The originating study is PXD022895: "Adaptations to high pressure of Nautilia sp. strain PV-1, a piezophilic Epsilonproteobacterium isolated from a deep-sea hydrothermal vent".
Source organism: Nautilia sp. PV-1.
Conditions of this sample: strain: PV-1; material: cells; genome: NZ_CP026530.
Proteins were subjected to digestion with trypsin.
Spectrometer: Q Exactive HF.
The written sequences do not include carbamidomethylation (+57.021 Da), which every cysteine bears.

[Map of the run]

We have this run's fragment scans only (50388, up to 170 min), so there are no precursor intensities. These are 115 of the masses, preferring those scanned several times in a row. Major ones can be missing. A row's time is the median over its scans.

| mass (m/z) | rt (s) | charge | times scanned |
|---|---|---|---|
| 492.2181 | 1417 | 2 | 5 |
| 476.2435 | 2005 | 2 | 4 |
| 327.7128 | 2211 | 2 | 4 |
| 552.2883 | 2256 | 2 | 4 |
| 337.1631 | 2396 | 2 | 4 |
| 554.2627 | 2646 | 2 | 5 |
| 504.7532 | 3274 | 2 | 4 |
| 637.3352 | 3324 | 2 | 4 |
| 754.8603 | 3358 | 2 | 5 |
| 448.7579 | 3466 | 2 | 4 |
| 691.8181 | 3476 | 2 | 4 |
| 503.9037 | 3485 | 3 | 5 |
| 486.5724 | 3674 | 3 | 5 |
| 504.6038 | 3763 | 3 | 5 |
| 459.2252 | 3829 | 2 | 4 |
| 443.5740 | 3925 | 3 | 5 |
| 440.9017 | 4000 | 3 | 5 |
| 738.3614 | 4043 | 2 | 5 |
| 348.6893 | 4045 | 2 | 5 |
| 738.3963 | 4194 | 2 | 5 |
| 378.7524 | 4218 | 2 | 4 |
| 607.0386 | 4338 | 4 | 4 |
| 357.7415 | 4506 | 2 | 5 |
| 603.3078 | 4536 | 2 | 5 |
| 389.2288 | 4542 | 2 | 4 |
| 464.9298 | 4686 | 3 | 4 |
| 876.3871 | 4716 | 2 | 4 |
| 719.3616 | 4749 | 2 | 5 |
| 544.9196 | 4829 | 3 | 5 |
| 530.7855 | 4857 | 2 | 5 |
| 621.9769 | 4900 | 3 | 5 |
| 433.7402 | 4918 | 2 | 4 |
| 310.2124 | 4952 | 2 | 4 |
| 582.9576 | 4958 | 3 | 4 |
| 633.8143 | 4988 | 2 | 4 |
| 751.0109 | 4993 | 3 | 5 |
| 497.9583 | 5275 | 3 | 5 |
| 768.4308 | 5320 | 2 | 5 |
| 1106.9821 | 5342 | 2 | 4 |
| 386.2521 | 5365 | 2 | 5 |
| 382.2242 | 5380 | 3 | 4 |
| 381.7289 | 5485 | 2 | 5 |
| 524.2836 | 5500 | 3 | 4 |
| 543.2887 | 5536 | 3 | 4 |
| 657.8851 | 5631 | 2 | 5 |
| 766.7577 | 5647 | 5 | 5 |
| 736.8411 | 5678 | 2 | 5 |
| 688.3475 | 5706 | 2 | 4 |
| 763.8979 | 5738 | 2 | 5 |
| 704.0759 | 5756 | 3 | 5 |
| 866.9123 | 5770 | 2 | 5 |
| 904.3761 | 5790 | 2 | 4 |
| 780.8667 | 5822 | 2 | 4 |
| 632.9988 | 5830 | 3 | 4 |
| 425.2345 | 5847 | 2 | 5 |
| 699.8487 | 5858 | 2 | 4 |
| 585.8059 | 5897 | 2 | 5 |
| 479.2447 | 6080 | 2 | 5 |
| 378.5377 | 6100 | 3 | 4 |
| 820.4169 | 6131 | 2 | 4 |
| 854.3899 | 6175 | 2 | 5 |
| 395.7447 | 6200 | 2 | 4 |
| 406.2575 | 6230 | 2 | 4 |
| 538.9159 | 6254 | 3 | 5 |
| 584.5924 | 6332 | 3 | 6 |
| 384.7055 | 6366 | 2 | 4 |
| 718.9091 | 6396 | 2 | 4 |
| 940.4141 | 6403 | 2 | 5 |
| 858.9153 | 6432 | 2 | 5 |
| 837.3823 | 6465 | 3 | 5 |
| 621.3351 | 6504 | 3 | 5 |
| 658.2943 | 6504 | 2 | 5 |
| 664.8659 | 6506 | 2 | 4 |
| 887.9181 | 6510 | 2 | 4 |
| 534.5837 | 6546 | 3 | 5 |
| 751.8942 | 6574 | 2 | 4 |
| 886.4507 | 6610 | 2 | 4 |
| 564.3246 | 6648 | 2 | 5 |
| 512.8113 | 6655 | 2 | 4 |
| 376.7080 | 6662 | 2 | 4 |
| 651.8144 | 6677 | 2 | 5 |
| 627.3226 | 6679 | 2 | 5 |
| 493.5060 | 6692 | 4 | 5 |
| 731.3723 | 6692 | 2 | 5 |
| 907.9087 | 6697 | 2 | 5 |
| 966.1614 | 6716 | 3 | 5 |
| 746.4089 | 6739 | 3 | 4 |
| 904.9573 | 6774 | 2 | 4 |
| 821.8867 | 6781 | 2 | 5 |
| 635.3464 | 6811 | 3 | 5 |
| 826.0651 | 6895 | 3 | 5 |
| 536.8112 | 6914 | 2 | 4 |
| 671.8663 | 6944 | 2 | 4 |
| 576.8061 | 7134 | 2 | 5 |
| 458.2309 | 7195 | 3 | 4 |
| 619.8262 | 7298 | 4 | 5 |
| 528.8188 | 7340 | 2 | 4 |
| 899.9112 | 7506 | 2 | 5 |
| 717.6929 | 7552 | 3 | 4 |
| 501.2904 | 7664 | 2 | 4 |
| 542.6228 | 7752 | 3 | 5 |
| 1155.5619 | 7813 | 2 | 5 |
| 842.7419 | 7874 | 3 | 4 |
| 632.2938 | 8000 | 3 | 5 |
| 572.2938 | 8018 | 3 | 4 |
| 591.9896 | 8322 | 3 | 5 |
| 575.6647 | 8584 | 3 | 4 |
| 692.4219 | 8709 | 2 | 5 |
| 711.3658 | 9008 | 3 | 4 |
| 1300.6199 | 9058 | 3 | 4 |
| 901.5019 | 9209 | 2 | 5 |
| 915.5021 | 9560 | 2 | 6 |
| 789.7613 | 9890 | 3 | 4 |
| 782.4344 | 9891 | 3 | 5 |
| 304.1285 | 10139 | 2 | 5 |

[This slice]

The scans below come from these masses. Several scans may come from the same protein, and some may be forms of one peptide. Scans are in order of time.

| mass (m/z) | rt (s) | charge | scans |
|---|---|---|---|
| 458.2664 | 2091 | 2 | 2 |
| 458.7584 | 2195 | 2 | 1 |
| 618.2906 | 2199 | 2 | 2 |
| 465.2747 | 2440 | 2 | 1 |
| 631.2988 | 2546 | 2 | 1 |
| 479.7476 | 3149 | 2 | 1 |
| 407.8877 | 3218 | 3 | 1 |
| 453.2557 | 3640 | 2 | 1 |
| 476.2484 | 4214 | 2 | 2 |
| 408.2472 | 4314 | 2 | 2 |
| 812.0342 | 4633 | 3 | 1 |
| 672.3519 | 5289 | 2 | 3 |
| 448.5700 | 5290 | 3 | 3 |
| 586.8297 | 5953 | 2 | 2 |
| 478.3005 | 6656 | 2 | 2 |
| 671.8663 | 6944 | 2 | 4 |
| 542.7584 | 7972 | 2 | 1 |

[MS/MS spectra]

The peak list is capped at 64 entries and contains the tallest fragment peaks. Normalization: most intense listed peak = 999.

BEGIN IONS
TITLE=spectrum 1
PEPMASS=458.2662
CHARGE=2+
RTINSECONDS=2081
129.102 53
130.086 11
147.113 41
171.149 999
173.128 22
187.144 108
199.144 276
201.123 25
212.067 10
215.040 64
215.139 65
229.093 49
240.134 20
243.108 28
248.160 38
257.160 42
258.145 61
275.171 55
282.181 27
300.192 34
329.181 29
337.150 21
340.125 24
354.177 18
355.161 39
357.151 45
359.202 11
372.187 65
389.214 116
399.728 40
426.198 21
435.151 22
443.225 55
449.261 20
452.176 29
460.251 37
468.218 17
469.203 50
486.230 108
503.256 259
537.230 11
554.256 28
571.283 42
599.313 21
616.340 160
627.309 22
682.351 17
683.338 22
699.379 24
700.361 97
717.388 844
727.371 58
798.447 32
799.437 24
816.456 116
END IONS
Candidates, best first:
* VVTLNNQK (prob. 99%)
Source protein: General secretory pathway protein D (NAMH_1263, B9L5L8, Nautilia profundicola)
Peak assignments: [(171.149, "a2"), (717.388, "y6"), (199.144, "b2"), (503.256, "y4"), (616.340, "y5"), (816.456, "y7"), (389.214, "y3"), (187.144, "TL-CO internal"), (486.230, "y4-NH3"), (700.361, "y6-NH3"), (372.187, "y3-NH3"), (215.139, "TL internal"), (258.145, "y2-NH3"), (275.171, "y2"), (443.225, "TLNN internal"), (129.102, "y1-H2O"), (229.093, "NN internal"), (357.151, "NNQ internal"), (257.160, "y2-H2O"), (147.113, "y1"), (399.728, "y7-H2O^2"), (300.192, "b3"), (798.447, "y7-H2O"), (329.181, "TLN internal"), (243.108, "NQ internal"), (282.181, "b3-H2O"), (201.123, "VT internal"), (799.437, "y7-NH3"), (699.379, "y6-H2O"), (173.128, "VT-CO internal"), (599.313, "y5-NH3"), (449.261, "prec-H2O^2"), (130.086, "y1-NH3"), (359.202, "y6^2")]

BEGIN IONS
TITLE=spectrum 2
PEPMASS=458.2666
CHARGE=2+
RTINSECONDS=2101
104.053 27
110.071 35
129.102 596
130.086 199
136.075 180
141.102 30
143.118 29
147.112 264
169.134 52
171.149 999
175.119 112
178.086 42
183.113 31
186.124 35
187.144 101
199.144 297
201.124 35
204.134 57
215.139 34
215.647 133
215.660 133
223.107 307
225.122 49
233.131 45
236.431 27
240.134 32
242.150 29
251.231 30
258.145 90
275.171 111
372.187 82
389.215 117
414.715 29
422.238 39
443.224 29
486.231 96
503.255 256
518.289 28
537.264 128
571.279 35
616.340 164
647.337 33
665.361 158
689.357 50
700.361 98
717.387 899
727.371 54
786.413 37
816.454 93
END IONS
The same precursor as scan 1 and at about the same time. The peaks in common include scan 1's b2, y1, y2, y3, y4, y5, y6 and y7.
Candidates, best first:
* VVTLNNQK (prob. 99%)
Source protein: General secretory pathway protein D (NAMH_1263, B9L5L8, Nautilia profundicola)
Peak assignments: [(171.149, "a2"), (717.387, "y6"), (129.102, "y1-H2O"), (199.144, "b2"), (147.112, "y1"), (503.255, "y4"), (130.086, "y1-NH3"), (616.340, "y5"), (389.215, "y3"), (275.171, "y2"), (187.144, "TL-CO internal"), (700.361, "y6-NH3"), (486.231, "y4-NH3"), (816.454, "y7"), (258.145, "y2-NH3"), (372.187, "y3-NH3"), (201.124, "VT internal"), (215.139, "TL internal"), (183.113, "VT-H2O internal"), (443.224, "TLNN internal")]

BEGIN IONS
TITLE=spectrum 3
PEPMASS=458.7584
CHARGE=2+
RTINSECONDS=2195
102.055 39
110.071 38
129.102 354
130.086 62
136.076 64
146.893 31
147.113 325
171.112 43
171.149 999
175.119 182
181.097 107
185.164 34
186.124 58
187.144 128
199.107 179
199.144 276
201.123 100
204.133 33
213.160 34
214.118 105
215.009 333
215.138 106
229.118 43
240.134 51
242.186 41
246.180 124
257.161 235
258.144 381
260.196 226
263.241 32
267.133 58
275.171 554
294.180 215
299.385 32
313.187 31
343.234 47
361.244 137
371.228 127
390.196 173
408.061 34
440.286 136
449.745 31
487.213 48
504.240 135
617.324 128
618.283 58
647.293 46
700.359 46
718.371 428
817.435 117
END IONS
Compared with scan 2, this peptide measures about 0.98 Da heavier. The peaks in common include scan 2's b2, y1 and y2. Shifted by that mass: scan 2's y3 to 390.196, y4 to 504.240, y5 to 617.324, y6 to 718.371, y7 to 817.435.
Candidates, best first:
* VVTLNN(deam)QK (prob. 99%)
Source protein: General secretory pathway protein D (NAMH_1263, B9L5L8, Nautilia profundicola)
Peak assignments: [(171.149, "a2"), (275.171, "y2"), (718.371, "y6"), (258.144, "y2-NH3"), (129.102, "y1-H2O"), (147.113, "y1"), (199.144, "b2"), (257.161, "y2-H2O"), (390.196, "y3"), (504.240, "y4"), (187.144, "TL-CO internal"), (617.324, "y5"), (817.435, "y7"), (215.138, "TL internal"), (201.123, "VT internal"), (130.086, "y1-NH3"), (487.213, "y4-NH3"), (700.359, "y6-H2O")]

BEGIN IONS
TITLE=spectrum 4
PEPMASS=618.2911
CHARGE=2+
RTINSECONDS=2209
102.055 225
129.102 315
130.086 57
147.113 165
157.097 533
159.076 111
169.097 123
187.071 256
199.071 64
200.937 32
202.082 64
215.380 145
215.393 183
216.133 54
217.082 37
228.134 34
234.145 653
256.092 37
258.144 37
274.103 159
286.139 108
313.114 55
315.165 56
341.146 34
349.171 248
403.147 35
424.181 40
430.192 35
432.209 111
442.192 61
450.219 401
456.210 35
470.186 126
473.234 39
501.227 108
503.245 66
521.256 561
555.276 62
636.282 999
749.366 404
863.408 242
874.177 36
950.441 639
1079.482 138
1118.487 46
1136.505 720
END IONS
Candidates, best first:
* VGESNLDATDSK (prob. 99%)
Source protein: General secretory pathway protein D (NAMH_1263, B9L5L8, Nautilia profundicola)
Peak assignments: [(636.282, "y6"), (1136.505, "y11"), (234.145, "y2"), (950.441, "y9"), (521.256, "y5"), (157.097, "b2"), (749.366, "y7"), (450.219, "y4"), (129.102, "a2"), (187.071, "GE internal"), (349.171, "y3"), (863.408, "y8"), (102.055, "imm(E)"), (147.113, "y1"), (274.103, "GES internal"), (1079.482, "y10"), (470.186, "b5-NH3"), (432.209, "y8^2"), (159.076, "GE-CO internal"), (286.139, "b3"), (503.245, "y5-H2O"), (199.071, "ES-H2O internal"), (202.082, "SN internal"), (130.086, "y1-NH3"), (315.165, "SNL internal"), (216.133, "y2-H2O"), (1118.487, "y11-H2O"), (217.082, "ES internal"), (256.092, "GES-H2O internal"), (258.144, "a3"), (403.147, "DATD internal"), (430.192, "SNLD internal"), (228.134, "NL internal")]

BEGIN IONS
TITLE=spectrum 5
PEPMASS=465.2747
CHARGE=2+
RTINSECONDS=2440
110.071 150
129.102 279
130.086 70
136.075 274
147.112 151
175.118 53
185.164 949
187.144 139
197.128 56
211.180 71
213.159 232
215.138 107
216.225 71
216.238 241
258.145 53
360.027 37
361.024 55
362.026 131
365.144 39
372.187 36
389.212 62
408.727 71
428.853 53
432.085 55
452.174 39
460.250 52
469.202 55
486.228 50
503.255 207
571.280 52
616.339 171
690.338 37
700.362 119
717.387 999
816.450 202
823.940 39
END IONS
Candidates, best first:
* IVTLNNQK (prob. 99%)
Source protein: a variant or close relative of General secretory pathway protein D (NAMH_1263, B9L5L8, Nautilia profundicola)
Peak assignments: [(717.387, "y6"), (185.164, "a2"), (129.102, "y1-H2O"), (213.159, "b2"), (503.255, "y4"), (816.450, "y7"), (616.339, "y5"), (147.112, "y1"), (187.144, "TL-CO internal"), (700.362, "y6-NH3"), (215.138, "TL internal"), (408.727, "y7^2"), (130.086, "y1-NH3"), (389.212, "y3"), (197.128, "TL-H2O internal"), (258.145, "y2-NH3"), (486.228, "y4-NH3"), (372.187, "y3-NH3")]

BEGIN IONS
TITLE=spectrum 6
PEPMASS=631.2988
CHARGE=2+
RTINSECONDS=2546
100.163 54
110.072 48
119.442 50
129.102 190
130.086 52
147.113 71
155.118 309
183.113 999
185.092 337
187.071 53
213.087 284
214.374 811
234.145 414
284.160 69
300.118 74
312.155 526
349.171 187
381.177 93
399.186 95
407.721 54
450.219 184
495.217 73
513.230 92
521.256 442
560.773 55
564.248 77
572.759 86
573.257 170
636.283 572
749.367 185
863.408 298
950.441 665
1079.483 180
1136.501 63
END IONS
Compared with scan 4, this peptide measures about 26.02 Da heavier. Recurring here: scan 4's y4, y5, y6, y7, y8, y9, y10 and y11. Shifted by that mass: that scan's b2 to 183.113, b3 to 312.155.
Candidates, best first:
* (+26)-VGESNLDATDSK (prob. 90%)
Source protein: General secretory pathway protein D (NAMH_1263, B9L5L8, Nautilia profundicola)
Peak assignments: [(183.113, "b2"), (950.441, "y9"), (636.283, "y6"), (312.155, "b3"), (521.256, "y5"), (234.145, "y2"), (155.118, "a2"), (863.408, "y8"), (129.102, "y1-H2O"), (349.171, "y3"), (749.367, "y7"), (450.219, "y4"), (1079.483, "y10"), (399.186, "b4"), (381.177, "b4-H2O"), (513.230, "b5"), (495.217, "b5-H2O"), (147.113, "y1"), (284.160, "a3"), (1136.501, "y11"), (187.071, "GE internal"), (130.086, "y1-NH3")]

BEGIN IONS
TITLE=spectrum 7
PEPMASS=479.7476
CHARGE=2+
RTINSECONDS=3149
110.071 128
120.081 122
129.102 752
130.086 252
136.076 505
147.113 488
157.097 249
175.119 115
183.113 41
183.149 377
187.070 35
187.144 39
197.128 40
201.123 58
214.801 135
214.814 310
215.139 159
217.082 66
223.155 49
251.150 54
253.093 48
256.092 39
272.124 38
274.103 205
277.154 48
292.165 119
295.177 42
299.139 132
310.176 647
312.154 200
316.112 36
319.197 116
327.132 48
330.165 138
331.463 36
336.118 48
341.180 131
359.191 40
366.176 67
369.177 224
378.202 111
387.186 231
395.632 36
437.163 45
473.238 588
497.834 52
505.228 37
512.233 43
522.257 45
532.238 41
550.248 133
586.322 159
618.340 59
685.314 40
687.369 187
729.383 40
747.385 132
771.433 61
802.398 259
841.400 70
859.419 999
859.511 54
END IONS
Candidates, best first:
* VGDTIYYK (prob. 99%)
Source protein: General secretory pathway protein D (NAMH_1263, B9L5L8, Nautilia profundicola)
Peak assignments: [(859.419, "y7"), (129.102, "a2"), (310.176, "y2"), (473.238, "y3"), (136.076, "imm(Y)"), (147.113, "y1"), (802.398, "y6"), (130.086, "y1-NH3"), (157.097, "b2"), (387.186, "GDTI internal"), (274.103, "GDT internal"), (312.154, "DTI-H2O internal"), (687.369, "y5"), (586.322, "y4"), (215.139, "TI internal"), (330.165, "DTI internal"), (299.139, "YY-CO internal"), (292.165, "y2-H2O"), (378.202, "TIY internal"), (841.400, "y7-H2O"), (217.082, "DT internal"), (277.154, "IY internal"), (327.132, "YY internal"), (197.128, "TI-H2O internal"), (256.092, "GDT-H2O internal"), (187.144, "TI-CO internal"), (272.124, "b3")]

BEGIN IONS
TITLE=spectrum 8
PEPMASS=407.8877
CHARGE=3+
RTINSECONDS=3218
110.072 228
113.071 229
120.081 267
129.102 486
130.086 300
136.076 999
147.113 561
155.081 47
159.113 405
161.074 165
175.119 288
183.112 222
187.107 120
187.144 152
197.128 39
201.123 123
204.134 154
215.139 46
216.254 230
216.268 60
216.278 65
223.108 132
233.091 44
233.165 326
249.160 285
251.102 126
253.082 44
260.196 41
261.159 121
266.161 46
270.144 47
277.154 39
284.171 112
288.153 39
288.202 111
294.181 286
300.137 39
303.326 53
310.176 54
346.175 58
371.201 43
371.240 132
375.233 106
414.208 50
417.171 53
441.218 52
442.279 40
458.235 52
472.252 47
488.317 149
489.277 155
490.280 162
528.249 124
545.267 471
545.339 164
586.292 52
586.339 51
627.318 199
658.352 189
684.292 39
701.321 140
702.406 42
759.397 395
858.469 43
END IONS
Candidates, best first:
* IYSVTLSSSHK (prob. 99%)
Source protein: a variant or close relative of General secretory pathway protein D (NAMH_1263, B9L5L8, Nautilia profundicola)
Peak assignments: [(136.076, "imm(Y)"), (147.113, "y1"), (129.102, "y1-H2O"), (545.267, "y5"), (759.397, "y7"), (130.086, "y1-NH3"), (249.160, "a2"), (110.072, "imm(H)"), (658.352, "y6"), (284.171, "y2"), (346.175, "b3-H2O"), (458.235, "y4"), (270.144, "SVT-H2O internal"), (266.161, "y2-H2O"), (371.201, "y3"), (858.469, "y8"), (288.153, "SVT internal"), (277.154, "b2")]

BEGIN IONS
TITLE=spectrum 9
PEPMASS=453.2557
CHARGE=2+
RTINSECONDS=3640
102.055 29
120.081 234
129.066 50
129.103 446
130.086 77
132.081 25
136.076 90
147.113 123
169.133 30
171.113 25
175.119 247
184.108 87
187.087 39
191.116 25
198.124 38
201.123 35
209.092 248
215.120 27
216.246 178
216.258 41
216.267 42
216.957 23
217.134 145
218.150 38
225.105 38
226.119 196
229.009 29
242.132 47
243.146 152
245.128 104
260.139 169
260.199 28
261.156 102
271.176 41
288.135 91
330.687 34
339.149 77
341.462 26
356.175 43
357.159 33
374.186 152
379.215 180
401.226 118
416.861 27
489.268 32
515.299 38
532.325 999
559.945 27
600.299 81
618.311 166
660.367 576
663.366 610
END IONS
Candidates, best first:
* NKMPFLR (prob. 70%)
* other (prob. 30%)
Source protein: General secretory pathway protein D (NAMH_1263, B9L5L8, Nautilia profundicola), if the peptide is right
Peak assignments: [(532.325, "y4"), (663.366, "y5"), (175.119, "y1"), (120.081, "imm(F)"), (226.119, "b2-NH3"), (618.311, "b5"), (374.186, "b3"), (243.146, "b2"), (217.134, "PF-CO internal"), (245.128, "PF internal"), (600.299, "b5-H2O"), (356.175, "b3-H2O"), (271.176, "y2-NH3"), (515.299, "y4-NH3"), (357.159, "b3-NH3")]

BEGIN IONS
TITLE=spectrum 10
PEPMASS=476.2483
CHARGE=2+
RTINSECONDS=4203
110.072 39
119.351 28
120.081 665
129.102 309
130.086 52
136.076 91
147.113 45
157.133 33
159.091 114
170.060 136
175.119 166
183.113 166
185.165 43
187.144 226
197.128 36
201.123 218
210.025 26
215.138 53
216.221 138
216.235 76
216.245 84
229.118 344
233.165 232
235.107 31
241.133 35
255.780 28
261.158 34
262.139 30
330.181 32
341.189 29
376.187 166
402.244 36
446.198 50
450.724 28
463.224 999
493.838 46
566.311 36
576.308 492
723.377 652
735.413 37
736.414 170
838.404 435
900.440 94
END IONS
Candidates, best first:
* LDFISSNR (prob. 99%)
Source protein: General secretory pathway protein D (NAMH_1263, B9L5L8, Nautilia profundicola)
Peak assignments: [(463.224, "y4"), (120.081, "imm(F)"), (723.377, "y6"), (838.404, "y7"), (229.118, "b2"), (233.165, "FI-CO internal"), (201.123, "a2"), (376.187, "b3"), (175.119, "y1"), (446.198, "y4-NH3"), (261.158, "FI internal")]

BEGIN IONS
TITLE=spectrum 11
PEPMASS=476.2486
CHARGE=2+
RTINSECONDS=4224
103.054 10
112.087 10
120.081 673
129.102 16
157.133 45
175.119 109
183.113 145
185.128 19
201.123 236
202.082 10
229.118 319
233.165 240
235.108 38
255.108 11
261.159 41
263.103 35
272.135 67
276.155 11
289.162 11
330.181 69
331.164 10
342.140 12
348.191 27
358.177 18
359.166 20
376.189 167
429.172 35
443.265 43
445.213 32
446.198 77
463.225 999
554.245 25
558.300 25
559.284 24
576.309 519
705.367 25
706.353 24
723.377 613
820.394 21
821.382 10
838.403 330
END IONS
Same precursor as scan 10 and at about the same time. The peaks in common include scan 10's b2, b3, y1, y4, y6 and y7.
Candidates, best first:
* LDFISSNR (prob. 99%)
Source protein: General secretory pathway protein D (NAMH_1263, B9L5L8, Nautilia profundicola)
Peak assignments: [(463.225, "y4"), (120.081, "imm(F)"), (723.377, "y6"), (838.403, "y7"), (229.118, "b2"), (233.165, "FI-CO internal"), (201.123, "a2"), (376.189, "b3"), (175.119, "y1"), (446.198, "y4-NH3"), (272.135, "y2-NH3"), (261.159, "FI internal"), (235.108, "DF-CO internal"), (263.103, "DF internal"), (445.213, "y4-H2O"), (348.191, "a3"), (705.367, "y6-H2O"), (559.284, "y5-NH3"), (706.353, "y6-NH3"), (820.394, "y7-H2O"), (359.166, "y3-NH3"), (358.177, "b3-H2O"), (289.162, "y2"), (112.087, "imm(R-NH3)"), (821.382, "y7-NH3"), (202.082, "SN internal")]

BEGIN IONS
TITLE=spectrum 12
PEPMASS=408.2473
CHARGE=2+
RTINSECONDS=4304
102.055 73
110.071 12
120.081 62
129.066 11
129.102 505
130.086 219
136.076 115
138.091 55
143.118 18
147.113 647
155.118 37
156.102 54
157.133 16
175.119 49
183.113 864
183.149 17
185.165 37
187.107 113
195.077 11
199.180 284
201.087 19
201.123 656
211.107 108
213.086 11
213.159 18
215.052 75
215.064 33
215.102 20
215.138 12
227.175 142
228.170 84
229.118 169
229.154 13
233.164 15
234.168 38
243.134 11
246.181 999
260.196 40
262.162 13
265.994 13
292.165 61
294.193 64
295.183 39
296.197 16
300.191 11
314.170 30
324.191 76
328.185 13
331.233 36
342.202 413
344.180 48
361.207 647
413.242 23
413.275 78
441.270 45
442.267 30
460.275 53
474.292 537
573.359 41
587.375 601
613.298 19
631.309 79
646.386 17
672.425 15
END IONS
Candidates, best first:
* EVLIDVK (prob. 95%)
Source protein: General secretory pathway protein D (NAMH_1263, B9L5L8, Nautilia profundicola)
Peak assignments: [(246.181, "y2"), (201.123, "a2"), (147.113, "y1"), (361.207, "y3"), (587.375, "y5"), (474.292, "y4"), (129.102, "y1-H2O"), (342.202, "b3"), (199.180, "LI-CO internal"), (130.086, "y1-NH3"), (229.118, "b2"), (227.175, "LI internal"), (187.107, "DV-CO internal"), (211.107, "b2-H2O"), (228.170, "y2-H2O"), (324.191, "b3-H2O"), (102.055, "a1"), (294.193, "y5^2"), (344.180, "y3-NH3"), (441.270, "VLID internal"), (185.165, "VL-CO internal"), (215.102, "DV internal"), (213.159, "VL internal"), (328.185, "IDV internal"), (229.154, "y2-NH3")]

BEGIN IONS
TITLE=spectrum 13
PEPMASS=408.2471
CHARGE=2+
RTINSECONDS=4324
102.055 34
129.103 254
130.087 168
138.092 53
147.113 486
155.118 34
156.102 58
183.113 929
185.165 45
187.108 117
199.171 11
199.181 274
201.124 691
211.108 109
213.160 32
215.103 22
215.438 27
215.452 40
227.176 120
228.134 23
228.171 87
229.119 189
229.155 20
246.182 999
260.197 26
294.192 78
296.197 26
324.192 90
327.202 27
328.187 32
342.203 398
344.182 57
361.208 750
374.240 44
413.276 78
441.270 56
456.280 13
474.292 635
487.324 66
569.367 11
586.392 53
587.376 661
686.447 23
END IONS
The same precursor as scan 12 and at about the same time. Shared peaks include scan 12's b2, b3, y1, y2, y3, y4, y5 and y5^2.
Candidates, best first:
* EVLIDVK (prob. 99%)
Source protein: General secretory pathway protein D (NAMH_1263, B9L5L8, Nautilia profundicola)
Peak assignments: [(246.182, "y2"), (361.208, "y3"), (201.124, "a2"), (587.376, "y5"), (474.292, "y4"), (147.113, "y1"), (342.203, "b3"), (199.181, "LI-CO internal"), (129.103, "y1-H2O"), (229.119, "b2"), (130.087, "y1-NH3"), (227.176, "LI internal"), (187.108, "DV-CO internal"), (211.108, "b2-H2O"), (324.192, "b3-H2O"), (228.171, "y2-H2O"), (294.192, "y5^2"), (344.182, "y3-NH3"), (441.270, "VLID internal"), (185.165, "VL-CO internal"), (102.055, "a1"), (213.160, "VL internal"), (328.187, "IDV internal"), (686.447, "y6"), (215.103, "DV internal"), (229.155, "y2-NH3"), (456.280, "y4-H2O"), (569.367, "y5-H2O")]

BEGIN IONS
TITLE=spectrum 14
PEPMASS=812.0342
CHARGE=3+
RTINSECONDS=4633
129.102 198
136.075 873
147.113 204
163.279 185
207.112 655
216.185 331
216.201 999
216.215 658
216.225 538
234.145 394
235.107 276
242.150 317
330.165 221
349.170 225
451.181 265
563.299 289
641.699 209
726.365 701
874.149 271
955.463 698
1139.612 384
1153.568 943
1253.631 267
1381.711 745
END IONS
Candidates, best first:
* YASEITTDNNGNPTTEYTIDSK (prob. 90%)
Source protein: a variant or close relative of General secretory pathway protein D (NAMH_1263, B9L5L8, Nautilia profundicola)
Peak assignments: [(136.075, "imm(Y)"), (726.365, "y6"), (207.112, "a2"), (234.145, "y2"), (563.299, "y5"), (235.107, "b2"), (451.181, "b4"), (349.170, "y3"), (330.165, "SEI internal"), (147.113, "y1"), (129.102, "y1-H2O")]

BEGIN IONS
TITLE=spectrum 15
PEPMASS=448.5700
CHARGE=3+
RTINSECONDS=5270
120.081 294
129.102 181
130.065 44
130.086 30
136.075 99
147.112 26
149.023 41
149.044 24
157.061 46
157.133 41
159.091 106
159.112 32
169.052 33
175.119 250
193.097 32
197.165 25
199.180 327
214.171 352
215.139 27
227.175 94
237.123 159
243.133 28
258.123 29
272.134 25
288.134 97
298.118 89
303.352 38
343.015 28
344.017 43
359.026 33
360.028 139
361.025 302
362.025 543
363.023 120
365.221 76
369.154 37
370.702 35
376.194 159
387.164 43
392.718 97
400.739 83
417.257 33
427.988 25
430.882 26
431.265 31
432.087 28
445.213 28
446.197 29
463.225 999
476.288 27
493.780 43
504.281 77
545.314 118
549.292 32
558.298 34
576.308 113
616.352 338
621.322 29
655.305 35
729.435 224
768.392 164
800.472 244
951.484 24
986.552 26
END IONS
Against scan 11, the neutral mass is about 392.21 Da heavier. Shared peaks include scan 11's y1 and y4. Shifted by that mass: that scan's b2 to 621.322 (b5 here), b3 to 768.392 (b6 here).
Candidates, best first:
* TYKLDFISSNR (prob. 99%)
Source protein: General secretory pathway protein D (NAMH_1263, B9L5L8, Nautilia profundicola)
Peak assignments: [(463.225, "y4"), (120.081, "imm(F)"), (175.119, "y1"), (768.392, "b6"), (376.194, "y3"), (237.123, "a2"), (576.308, "y5"), (136.075, "imm(Y)"), (504.281, "KLDF internal"), (365.221, "a3"), (558.298, "y5-H2O"), (446.197, "y4-NH3"), (621.322, "b5"), (445.213, "y4-H2O"), (272.134, "y2-NH3"), (951.484, "y8")]

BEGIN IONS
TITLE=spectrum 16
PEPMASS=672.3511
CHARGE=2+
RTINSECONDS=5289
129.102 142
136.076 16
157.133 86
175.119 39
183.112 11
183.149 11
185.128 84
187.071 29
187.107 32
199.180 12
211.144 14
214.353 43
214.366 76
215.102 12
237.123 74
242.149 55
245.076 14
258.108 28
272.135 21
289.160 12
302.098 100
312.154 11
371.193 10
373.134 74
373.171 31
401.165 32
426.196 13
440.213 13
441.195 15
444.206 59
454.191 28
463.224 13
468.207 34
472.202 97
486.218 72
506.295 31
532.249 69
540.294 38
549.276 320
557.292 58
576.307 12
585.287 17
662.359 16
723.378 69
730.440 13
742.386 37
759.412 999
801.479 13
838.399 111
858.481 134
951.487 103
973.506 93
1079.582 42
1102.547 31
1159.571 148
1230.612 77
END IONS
Same neutral mass as scan 15, in a different charge state and at about the same time. Shared peaks include that scan's y1, y4, y5 and y8.
Candidates, best first:
* TYKLDFISSNR (prob. 99%)
Source protein: General secretory pathway protein D (NAMH_1263, B9L5L8, Nautilia profundicola)
Peak assignments: [(838.399, "y7"), (951.487, "y8"), (237.123, "a2"), (723.378, "y6"), (1079.582, "y9"), (175.119, "y1"), (540.294, "y9^2"), (506.295, "b4"), (272.135, "y2-NH3"), (136.076, "imm(Y)"), (463.224, "y4"), (576.307, "y5"), (289.160, "y2")]

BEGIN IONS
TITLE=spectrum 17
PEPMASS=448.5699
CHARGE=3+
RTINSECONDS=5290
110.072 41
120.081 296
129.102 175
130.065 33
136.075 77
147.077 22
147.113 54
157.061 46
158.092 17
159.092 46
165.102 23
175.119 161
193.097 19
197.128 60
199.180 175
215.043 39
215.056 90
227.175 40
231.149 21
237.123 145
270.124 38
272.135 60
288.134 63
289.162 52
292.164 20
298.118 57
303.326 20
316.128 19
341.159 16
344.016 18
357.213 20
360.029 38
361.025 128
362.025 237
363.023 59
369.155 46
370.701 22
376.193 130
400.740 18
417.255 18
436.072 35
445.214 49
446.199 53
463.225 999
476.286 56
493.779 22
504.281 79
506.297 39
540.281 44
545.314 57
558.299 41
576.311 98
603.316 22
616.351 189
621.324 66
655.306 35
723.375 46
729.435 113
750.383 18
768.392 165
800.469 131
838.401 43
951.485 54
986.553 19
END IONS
Same neutral mass as scan 16, in a different charge state and at about the same time. The peaks in common include that scan's b4, y1, y2, y4, y5, y6, y7 and y8.
Candidates, best first:
* TYKLDFISSNR (prob. 99%)
Source protein: General secretory pathway protein D (NAMH_1263, B9L5L8, Nautilia profundicola)
Peak assignments: [(463.225, "y4"), (120.081, "imm(F)"), (768.392, "b6"), (175.119, "y1"), (237.123, "a2"), (376.193, "y3"), (576.311, "y5"), (504.281, "KLDF internal"), (136.075, "imm(Y)"), (621.324, "b5"), (272.135, "y2-NH3"), (951.485, "y8"), (446.199, "y4-NH3"), (289.162, "y2"), (445.214, "y4-H2O"), (723.375, "y6"), (838.401, "y7"), (558.299, "y5-H2O"), (506.297, "b4"), (603.316, "b5-H2O"), (292.164, "YK internal"), (357.213, "KLD internal"), (750.383, "b6-H2O"), (158.092, "y1-NH3")]

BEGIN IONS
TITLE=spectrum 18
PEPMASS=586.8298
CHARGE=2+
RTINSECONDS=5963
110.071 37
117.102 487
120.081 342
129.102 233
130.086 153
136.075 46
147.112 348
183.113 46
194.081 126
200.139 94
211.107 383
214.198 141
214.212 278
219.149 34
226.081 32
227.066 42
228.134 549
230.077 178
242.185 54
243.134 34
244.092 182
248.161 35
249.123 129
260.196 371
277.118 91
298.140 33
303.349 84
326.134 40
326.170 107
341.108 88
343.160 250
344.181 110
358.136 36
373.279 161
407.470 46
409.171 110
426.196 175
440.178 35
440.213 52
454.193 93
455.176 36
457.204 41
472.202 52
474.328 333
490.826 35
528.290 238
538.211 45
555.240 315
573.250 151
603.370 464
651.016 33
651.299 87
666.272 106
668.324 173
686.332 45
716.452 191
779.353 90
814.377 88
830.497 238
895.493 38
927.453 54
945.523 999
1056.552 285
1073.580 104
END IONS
Candidates, best first:
* VQDNIETILK (prob. 99%)
Source protein: General secretory pathway protein D (NAMH_1263, B9L5L8, Nautilia profundicola)
Peak assignments: [(945.523, "y8"), (228.134, "b2"), (603.370, "y5"), (211.107, "b2-NH3"), (260.196, "y2"), (147.112, "y1"), (474.328, "y4"), (1056.552, "y9-NH3"), (343.160, "b3"), (528.290, "y9-H2O^2"), (830.497, "y7"), (129.102, "y1-H2O"), (716.452, "y6"), (244.092, "QD internal"), (230.077, "DN internal"), (373.279, "y3"), (130.086, "y1-NH3"), (344.181, "IET internal"), (326.170, "IET-H2O internal"), (1073.580, "y9"), (200.139, "a2"), (242.185, "y2-H2O"), (472.202, "DNIE internal"), (457.204, "b4"), (326.134, "b3-NH3"), (358.136, "QDN internal"), (440.178, "b4-NH3"), (243.134, "IE internal")]

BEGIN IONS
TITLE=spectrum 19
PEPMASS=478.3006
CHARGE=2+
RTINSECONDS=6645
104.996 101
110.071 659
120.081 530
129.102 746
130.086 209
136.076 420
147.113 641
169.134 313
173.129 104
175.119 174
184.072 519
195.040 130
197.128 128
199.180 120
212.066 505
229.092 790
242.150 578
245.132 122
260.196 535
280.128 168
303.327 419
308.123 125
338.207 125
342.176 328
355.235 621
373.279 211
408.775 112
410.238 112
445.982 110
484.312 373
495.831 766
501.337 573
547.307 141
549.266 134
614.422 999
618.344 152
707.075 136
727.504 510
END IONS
Candidates, best first:
* NNIIQILK (prob. 99%)
Source protein: a variant or close relative of General secretory pathway protein D (NAMH_1263, B9L5L8, Nautilia profundicola)
Peak assignments: [(614.422, "y5"), (229.092, "b2"), (129.102, "y1-H2O"), (147.113, "y1"), (355.235, "IIQ internal"), (242.150, "IQ internal"), (501.337, "y4"), (260.196, "y2"), (727.504, "y6"), (212.066, "b2-NH3"), (484.312, "y4-NH3"), (342.176, "b3"), (373.279, "y3"), (130.086, "y1-NH3")]

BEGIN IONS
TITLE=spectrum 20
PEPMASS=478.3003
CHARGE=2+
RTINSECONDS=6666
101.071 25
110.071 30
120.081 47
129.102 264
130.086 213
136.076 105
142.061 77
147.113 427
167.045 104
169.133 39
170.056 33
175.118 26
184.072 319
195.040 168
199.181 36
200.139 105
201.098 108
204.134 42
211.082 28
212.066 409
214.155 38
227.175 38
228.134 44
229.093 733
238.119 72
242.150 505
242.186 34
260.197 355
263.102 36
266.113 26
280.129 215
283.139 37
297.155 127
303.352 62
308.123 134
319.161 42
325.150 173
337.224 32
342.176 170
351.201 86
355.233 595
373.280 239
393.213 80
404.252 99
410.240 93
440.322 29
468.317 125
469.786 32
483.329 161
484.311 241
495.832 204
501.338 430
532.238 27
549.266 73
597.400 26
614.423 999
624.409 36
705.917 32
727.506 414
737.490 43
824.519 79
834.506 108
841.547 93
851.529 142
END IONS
The same precursor as scan 19 and at about the same time. Recurring here: scan 19's b2, b3, y1, y2, y3, y4, y5 and y6.
Candidates, best first:
* NNIIQILK (prob. 99%)
Source protein: a variant or close relative of General secretory pathway protein D (NAMH_1263, B9L5L8, Nautilia profundicola)
Peak assignments: [(614.423, "y5"), (229.093, "b2"), (355.233, "IIQ internal"), (242.150, "IQ internal"), (501.338, "y4"), (147.113, "y1"), (727.506, "y6"), (212.066, "b2-NH3"), (260.197, "y2"), (129.102, "y1-H2O"), (484.311, "y4-NH3"), (373.280, "y3"), (130.086, "y1-NH3"), (325.150, "b3-NH3"), (342.176, "b3"), (483.329, "y4-H2O"), (468.317, "IIQI internal"), (201.098, "a2"), (200.139, "NI-CO internal"), (841.547, "y7"), (824.519, "y7-NH3"), (228.134, "NI internal"), (227.175, "II internal"), (214.155, "IQ-CO internal"), (199.181, "II-CO internal"), (242.186, "y2-H2O"), (469.786, "prec-NH3^2"), (211.082, "b2-H2O"), (597.400, "y5-NH3"), (101.071, "imm(Q)")]

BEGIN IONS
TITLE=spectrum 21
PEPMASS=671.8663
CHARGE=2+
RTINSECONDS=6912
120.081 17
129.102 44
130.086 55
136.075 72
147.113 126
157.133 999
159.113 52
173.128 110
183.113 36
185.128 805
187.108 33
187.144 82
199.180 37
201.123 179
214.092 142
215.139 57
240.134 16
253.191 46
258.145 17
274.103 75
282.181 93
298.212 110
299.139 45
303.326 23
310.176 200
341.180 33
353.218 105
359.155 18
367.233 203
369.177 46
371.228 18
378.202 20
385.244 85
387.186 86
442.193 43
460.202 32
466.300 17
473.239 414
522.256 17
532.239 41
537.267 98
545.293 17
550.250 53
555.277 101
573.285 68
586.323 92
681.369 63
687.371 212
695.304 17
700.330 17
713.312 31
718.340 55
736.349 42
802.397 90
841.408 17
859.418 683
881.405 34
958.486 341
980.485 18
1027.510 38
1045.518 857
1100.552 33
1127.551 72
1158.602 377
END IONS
Against scan 7, the neutral mass is about 384.24 Da heavier. The peaks in common include scan 7's y1, y2, y3, y4, y5, y6 and y7.
Candidates, best first:
* AIISVGDTIYYK (prob. 99%)
Source protein: General secretory pathway protein D (NAMH_1263, B9L5L8, Nautilia profundicola)
Peak assignments: [(157.133, "a2"), (1045.518, "y9"), (185.128, "b2"), (859.418, "y7"), (473.239, "y3"), (1158.602, "y10"), (958.486, "y8"), (687.371, "y5"), (367.233, "b4-H2O"), (310.176, "y2"), (201.123, "IS internal"), (147.113, "y1"), (173.128, "IS-CO internal"), (298.212, "b3"), (586.323, "y4"), (802.397, "y6"), (387.186, "GDTI internal"), (385.244, "b4"), (187.144, "TI-CO internal"), (274.103, "GDT internal"), (136.075, "imm(Y)"), (215.139, "TI internal"), (130.086, "y1-NH3"), (159.113, "SV-CO internal"), (129.102, "y1-H2O"), (1027.510, "y9-H2O"), (183.113, "IS-H2O internal"), (187.108, "SV internal"), (378.202, "TIY internal"), (359.155, "SVGD internal"), (841.408, "y7-H2O"), (466.300, "b5-H2O")]

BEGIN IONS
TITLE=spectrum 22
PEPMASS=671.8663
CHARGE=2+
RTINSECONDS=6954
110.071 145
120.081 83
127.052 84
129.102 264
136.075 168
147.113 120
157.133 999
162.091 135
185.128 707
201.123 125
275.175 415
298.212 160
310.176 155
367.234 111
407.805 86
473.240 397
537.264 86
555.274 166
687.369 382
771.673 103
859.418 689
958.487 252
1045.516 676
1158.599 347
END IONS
The same precursor as scan 21. Shared peaks include that scan's y1, y2, y3, y5, y7, y8, y9 and y10.
Candidates, best first:
* AIISVGDTIYYK (prob. 99%)
Source protein: General secretory pathway protein D (NAMH_1263, B9L5L8, Nautilia profundicola)
Peak assignments: [(157.133, "a2"), (185.128, "b2"), (859.418, "y7"), (1045.516, "y9"), (473.240, "y3"), (687.369, "y5"), (1158.599, "y10"), (129.102, "y1-H2O"), (958.487, "y8"), (136.075, "imm(Y)"), (298.212, "b3"), (310.176, "y2"), (201.123, "IS internal"), (147.113, "y1"), (367.234, "b4-H2O")]

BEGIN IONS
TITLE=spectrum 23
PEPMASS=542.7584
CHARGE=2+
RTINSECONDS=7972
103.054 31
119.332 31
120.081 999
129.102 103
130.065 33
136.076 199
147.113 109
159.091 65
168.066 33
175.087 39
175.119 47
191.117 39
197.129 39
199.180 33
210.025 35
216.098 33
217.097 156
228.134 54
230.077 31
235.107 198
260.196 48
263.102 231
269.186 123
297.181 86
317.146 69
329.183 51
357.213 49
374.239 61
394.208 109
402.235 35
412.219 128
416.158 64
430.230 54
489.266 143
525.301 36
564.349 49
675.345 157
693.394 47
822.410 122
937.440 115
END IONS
Candidates, best first:
* FDFWDNLK (prob. 99%)
Source protein: a variant or close relative of General secretory pathway protein D (NAMH_1263, B9L5L8, Nautilia profundicola)
Peak assignments: [(120.081, "imm(F)"), (263.102, "b2"), (235.107, "a2"), (675.345, "y5"), (489.266, "y4"), (822.410, "y6"), (937.440, "y7"), (147.113, "y1"), (129.102, "y1-H2O"), (159.091, "imm(W)"), (416.158, "WDN internal"), (374.239, "y3"), (228.134, "NL internal"), (357.213, "y3-NH3"), (260.196, "y2"), (230.077, "DN internal")]

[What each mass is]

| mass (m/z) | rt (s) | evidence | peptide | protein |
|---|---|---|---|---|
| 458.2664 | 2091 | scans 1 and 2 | VVTLNNQK | General secretory pathway protein D (B9L5L8) |
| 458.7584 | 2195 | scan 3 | VVTLNN(deam)QK | General secretory pathway protein D (B9L5L8) |
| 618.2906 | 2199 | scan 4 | VGESNLDATDSK | General secretory pathway protein D (B9L5L8) |
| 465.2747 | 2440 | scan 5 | IVTLNNQK | a variant or close relative of General secretory pathway protein D (B9L5L8) |
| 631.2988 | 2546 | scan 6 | (+26)-VGESNLDATDSK | General secretory pathway protein D (B9L5L8) |
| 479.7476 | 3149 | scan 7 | VGDTIYYK | General secretory pathway protein D (B9L5L8) |
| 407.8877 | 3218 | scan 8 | IYSVTLSSSHK | a variant or close relative of General secretory pathway protein D (B9L5L8) |
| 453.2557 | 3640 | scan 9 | NKMPFLR (uncertain) | General secretory pathway protein D (B9L5L8), if the peptide is right |
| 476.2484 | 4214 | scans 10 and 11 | LDFISSNR | General secretory pathway protein D (B9L5L8) |
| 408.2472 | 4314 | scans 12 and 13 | EVLIDVK | General secretory pathway protein D (B9L5L8) |
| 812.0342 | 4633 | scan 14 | YASEITTDNNGNPTTEYTIDSK | a variant or close relative of General secretory pathway protein D (B9L5L8) |
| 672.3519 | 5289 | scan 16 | TYKLDFISSNR | General secretory pathway protein D (B9L5L8) |
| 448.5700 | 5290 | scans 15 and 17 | TYKLDFISSNR | General secretory pathway protein D (B9L5L8) |
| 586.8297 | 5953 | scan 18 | VQDNIETILK | General secretory pathway protein D (B9L5L8) |
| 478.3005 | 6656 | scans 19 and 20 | NNIIQILK | a variant or close relative of General secretory pathway protein D (B9L5L8) |
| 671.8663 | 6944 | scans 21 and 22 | AIISVGDTIYYK | General secretory pathway protein D (B9L5L8) |
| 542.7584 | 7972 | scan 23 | FDFWDNLK | a variant or close relative of General secretory pathway protein D (B9L5L8) |

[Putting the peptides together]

- Scans 1, 2, 3, 4, 5, 6, 7, 8, 10, 11, 12, 13, 14, 15, 16, 17, 18, 19, 20, 21, 22 and 23: 13 peptides of General secretory pathway protein D (NAMH_1263, B9L5L8, Nautilia profundicola) or of its close relatives. Scan 9 may belong here too.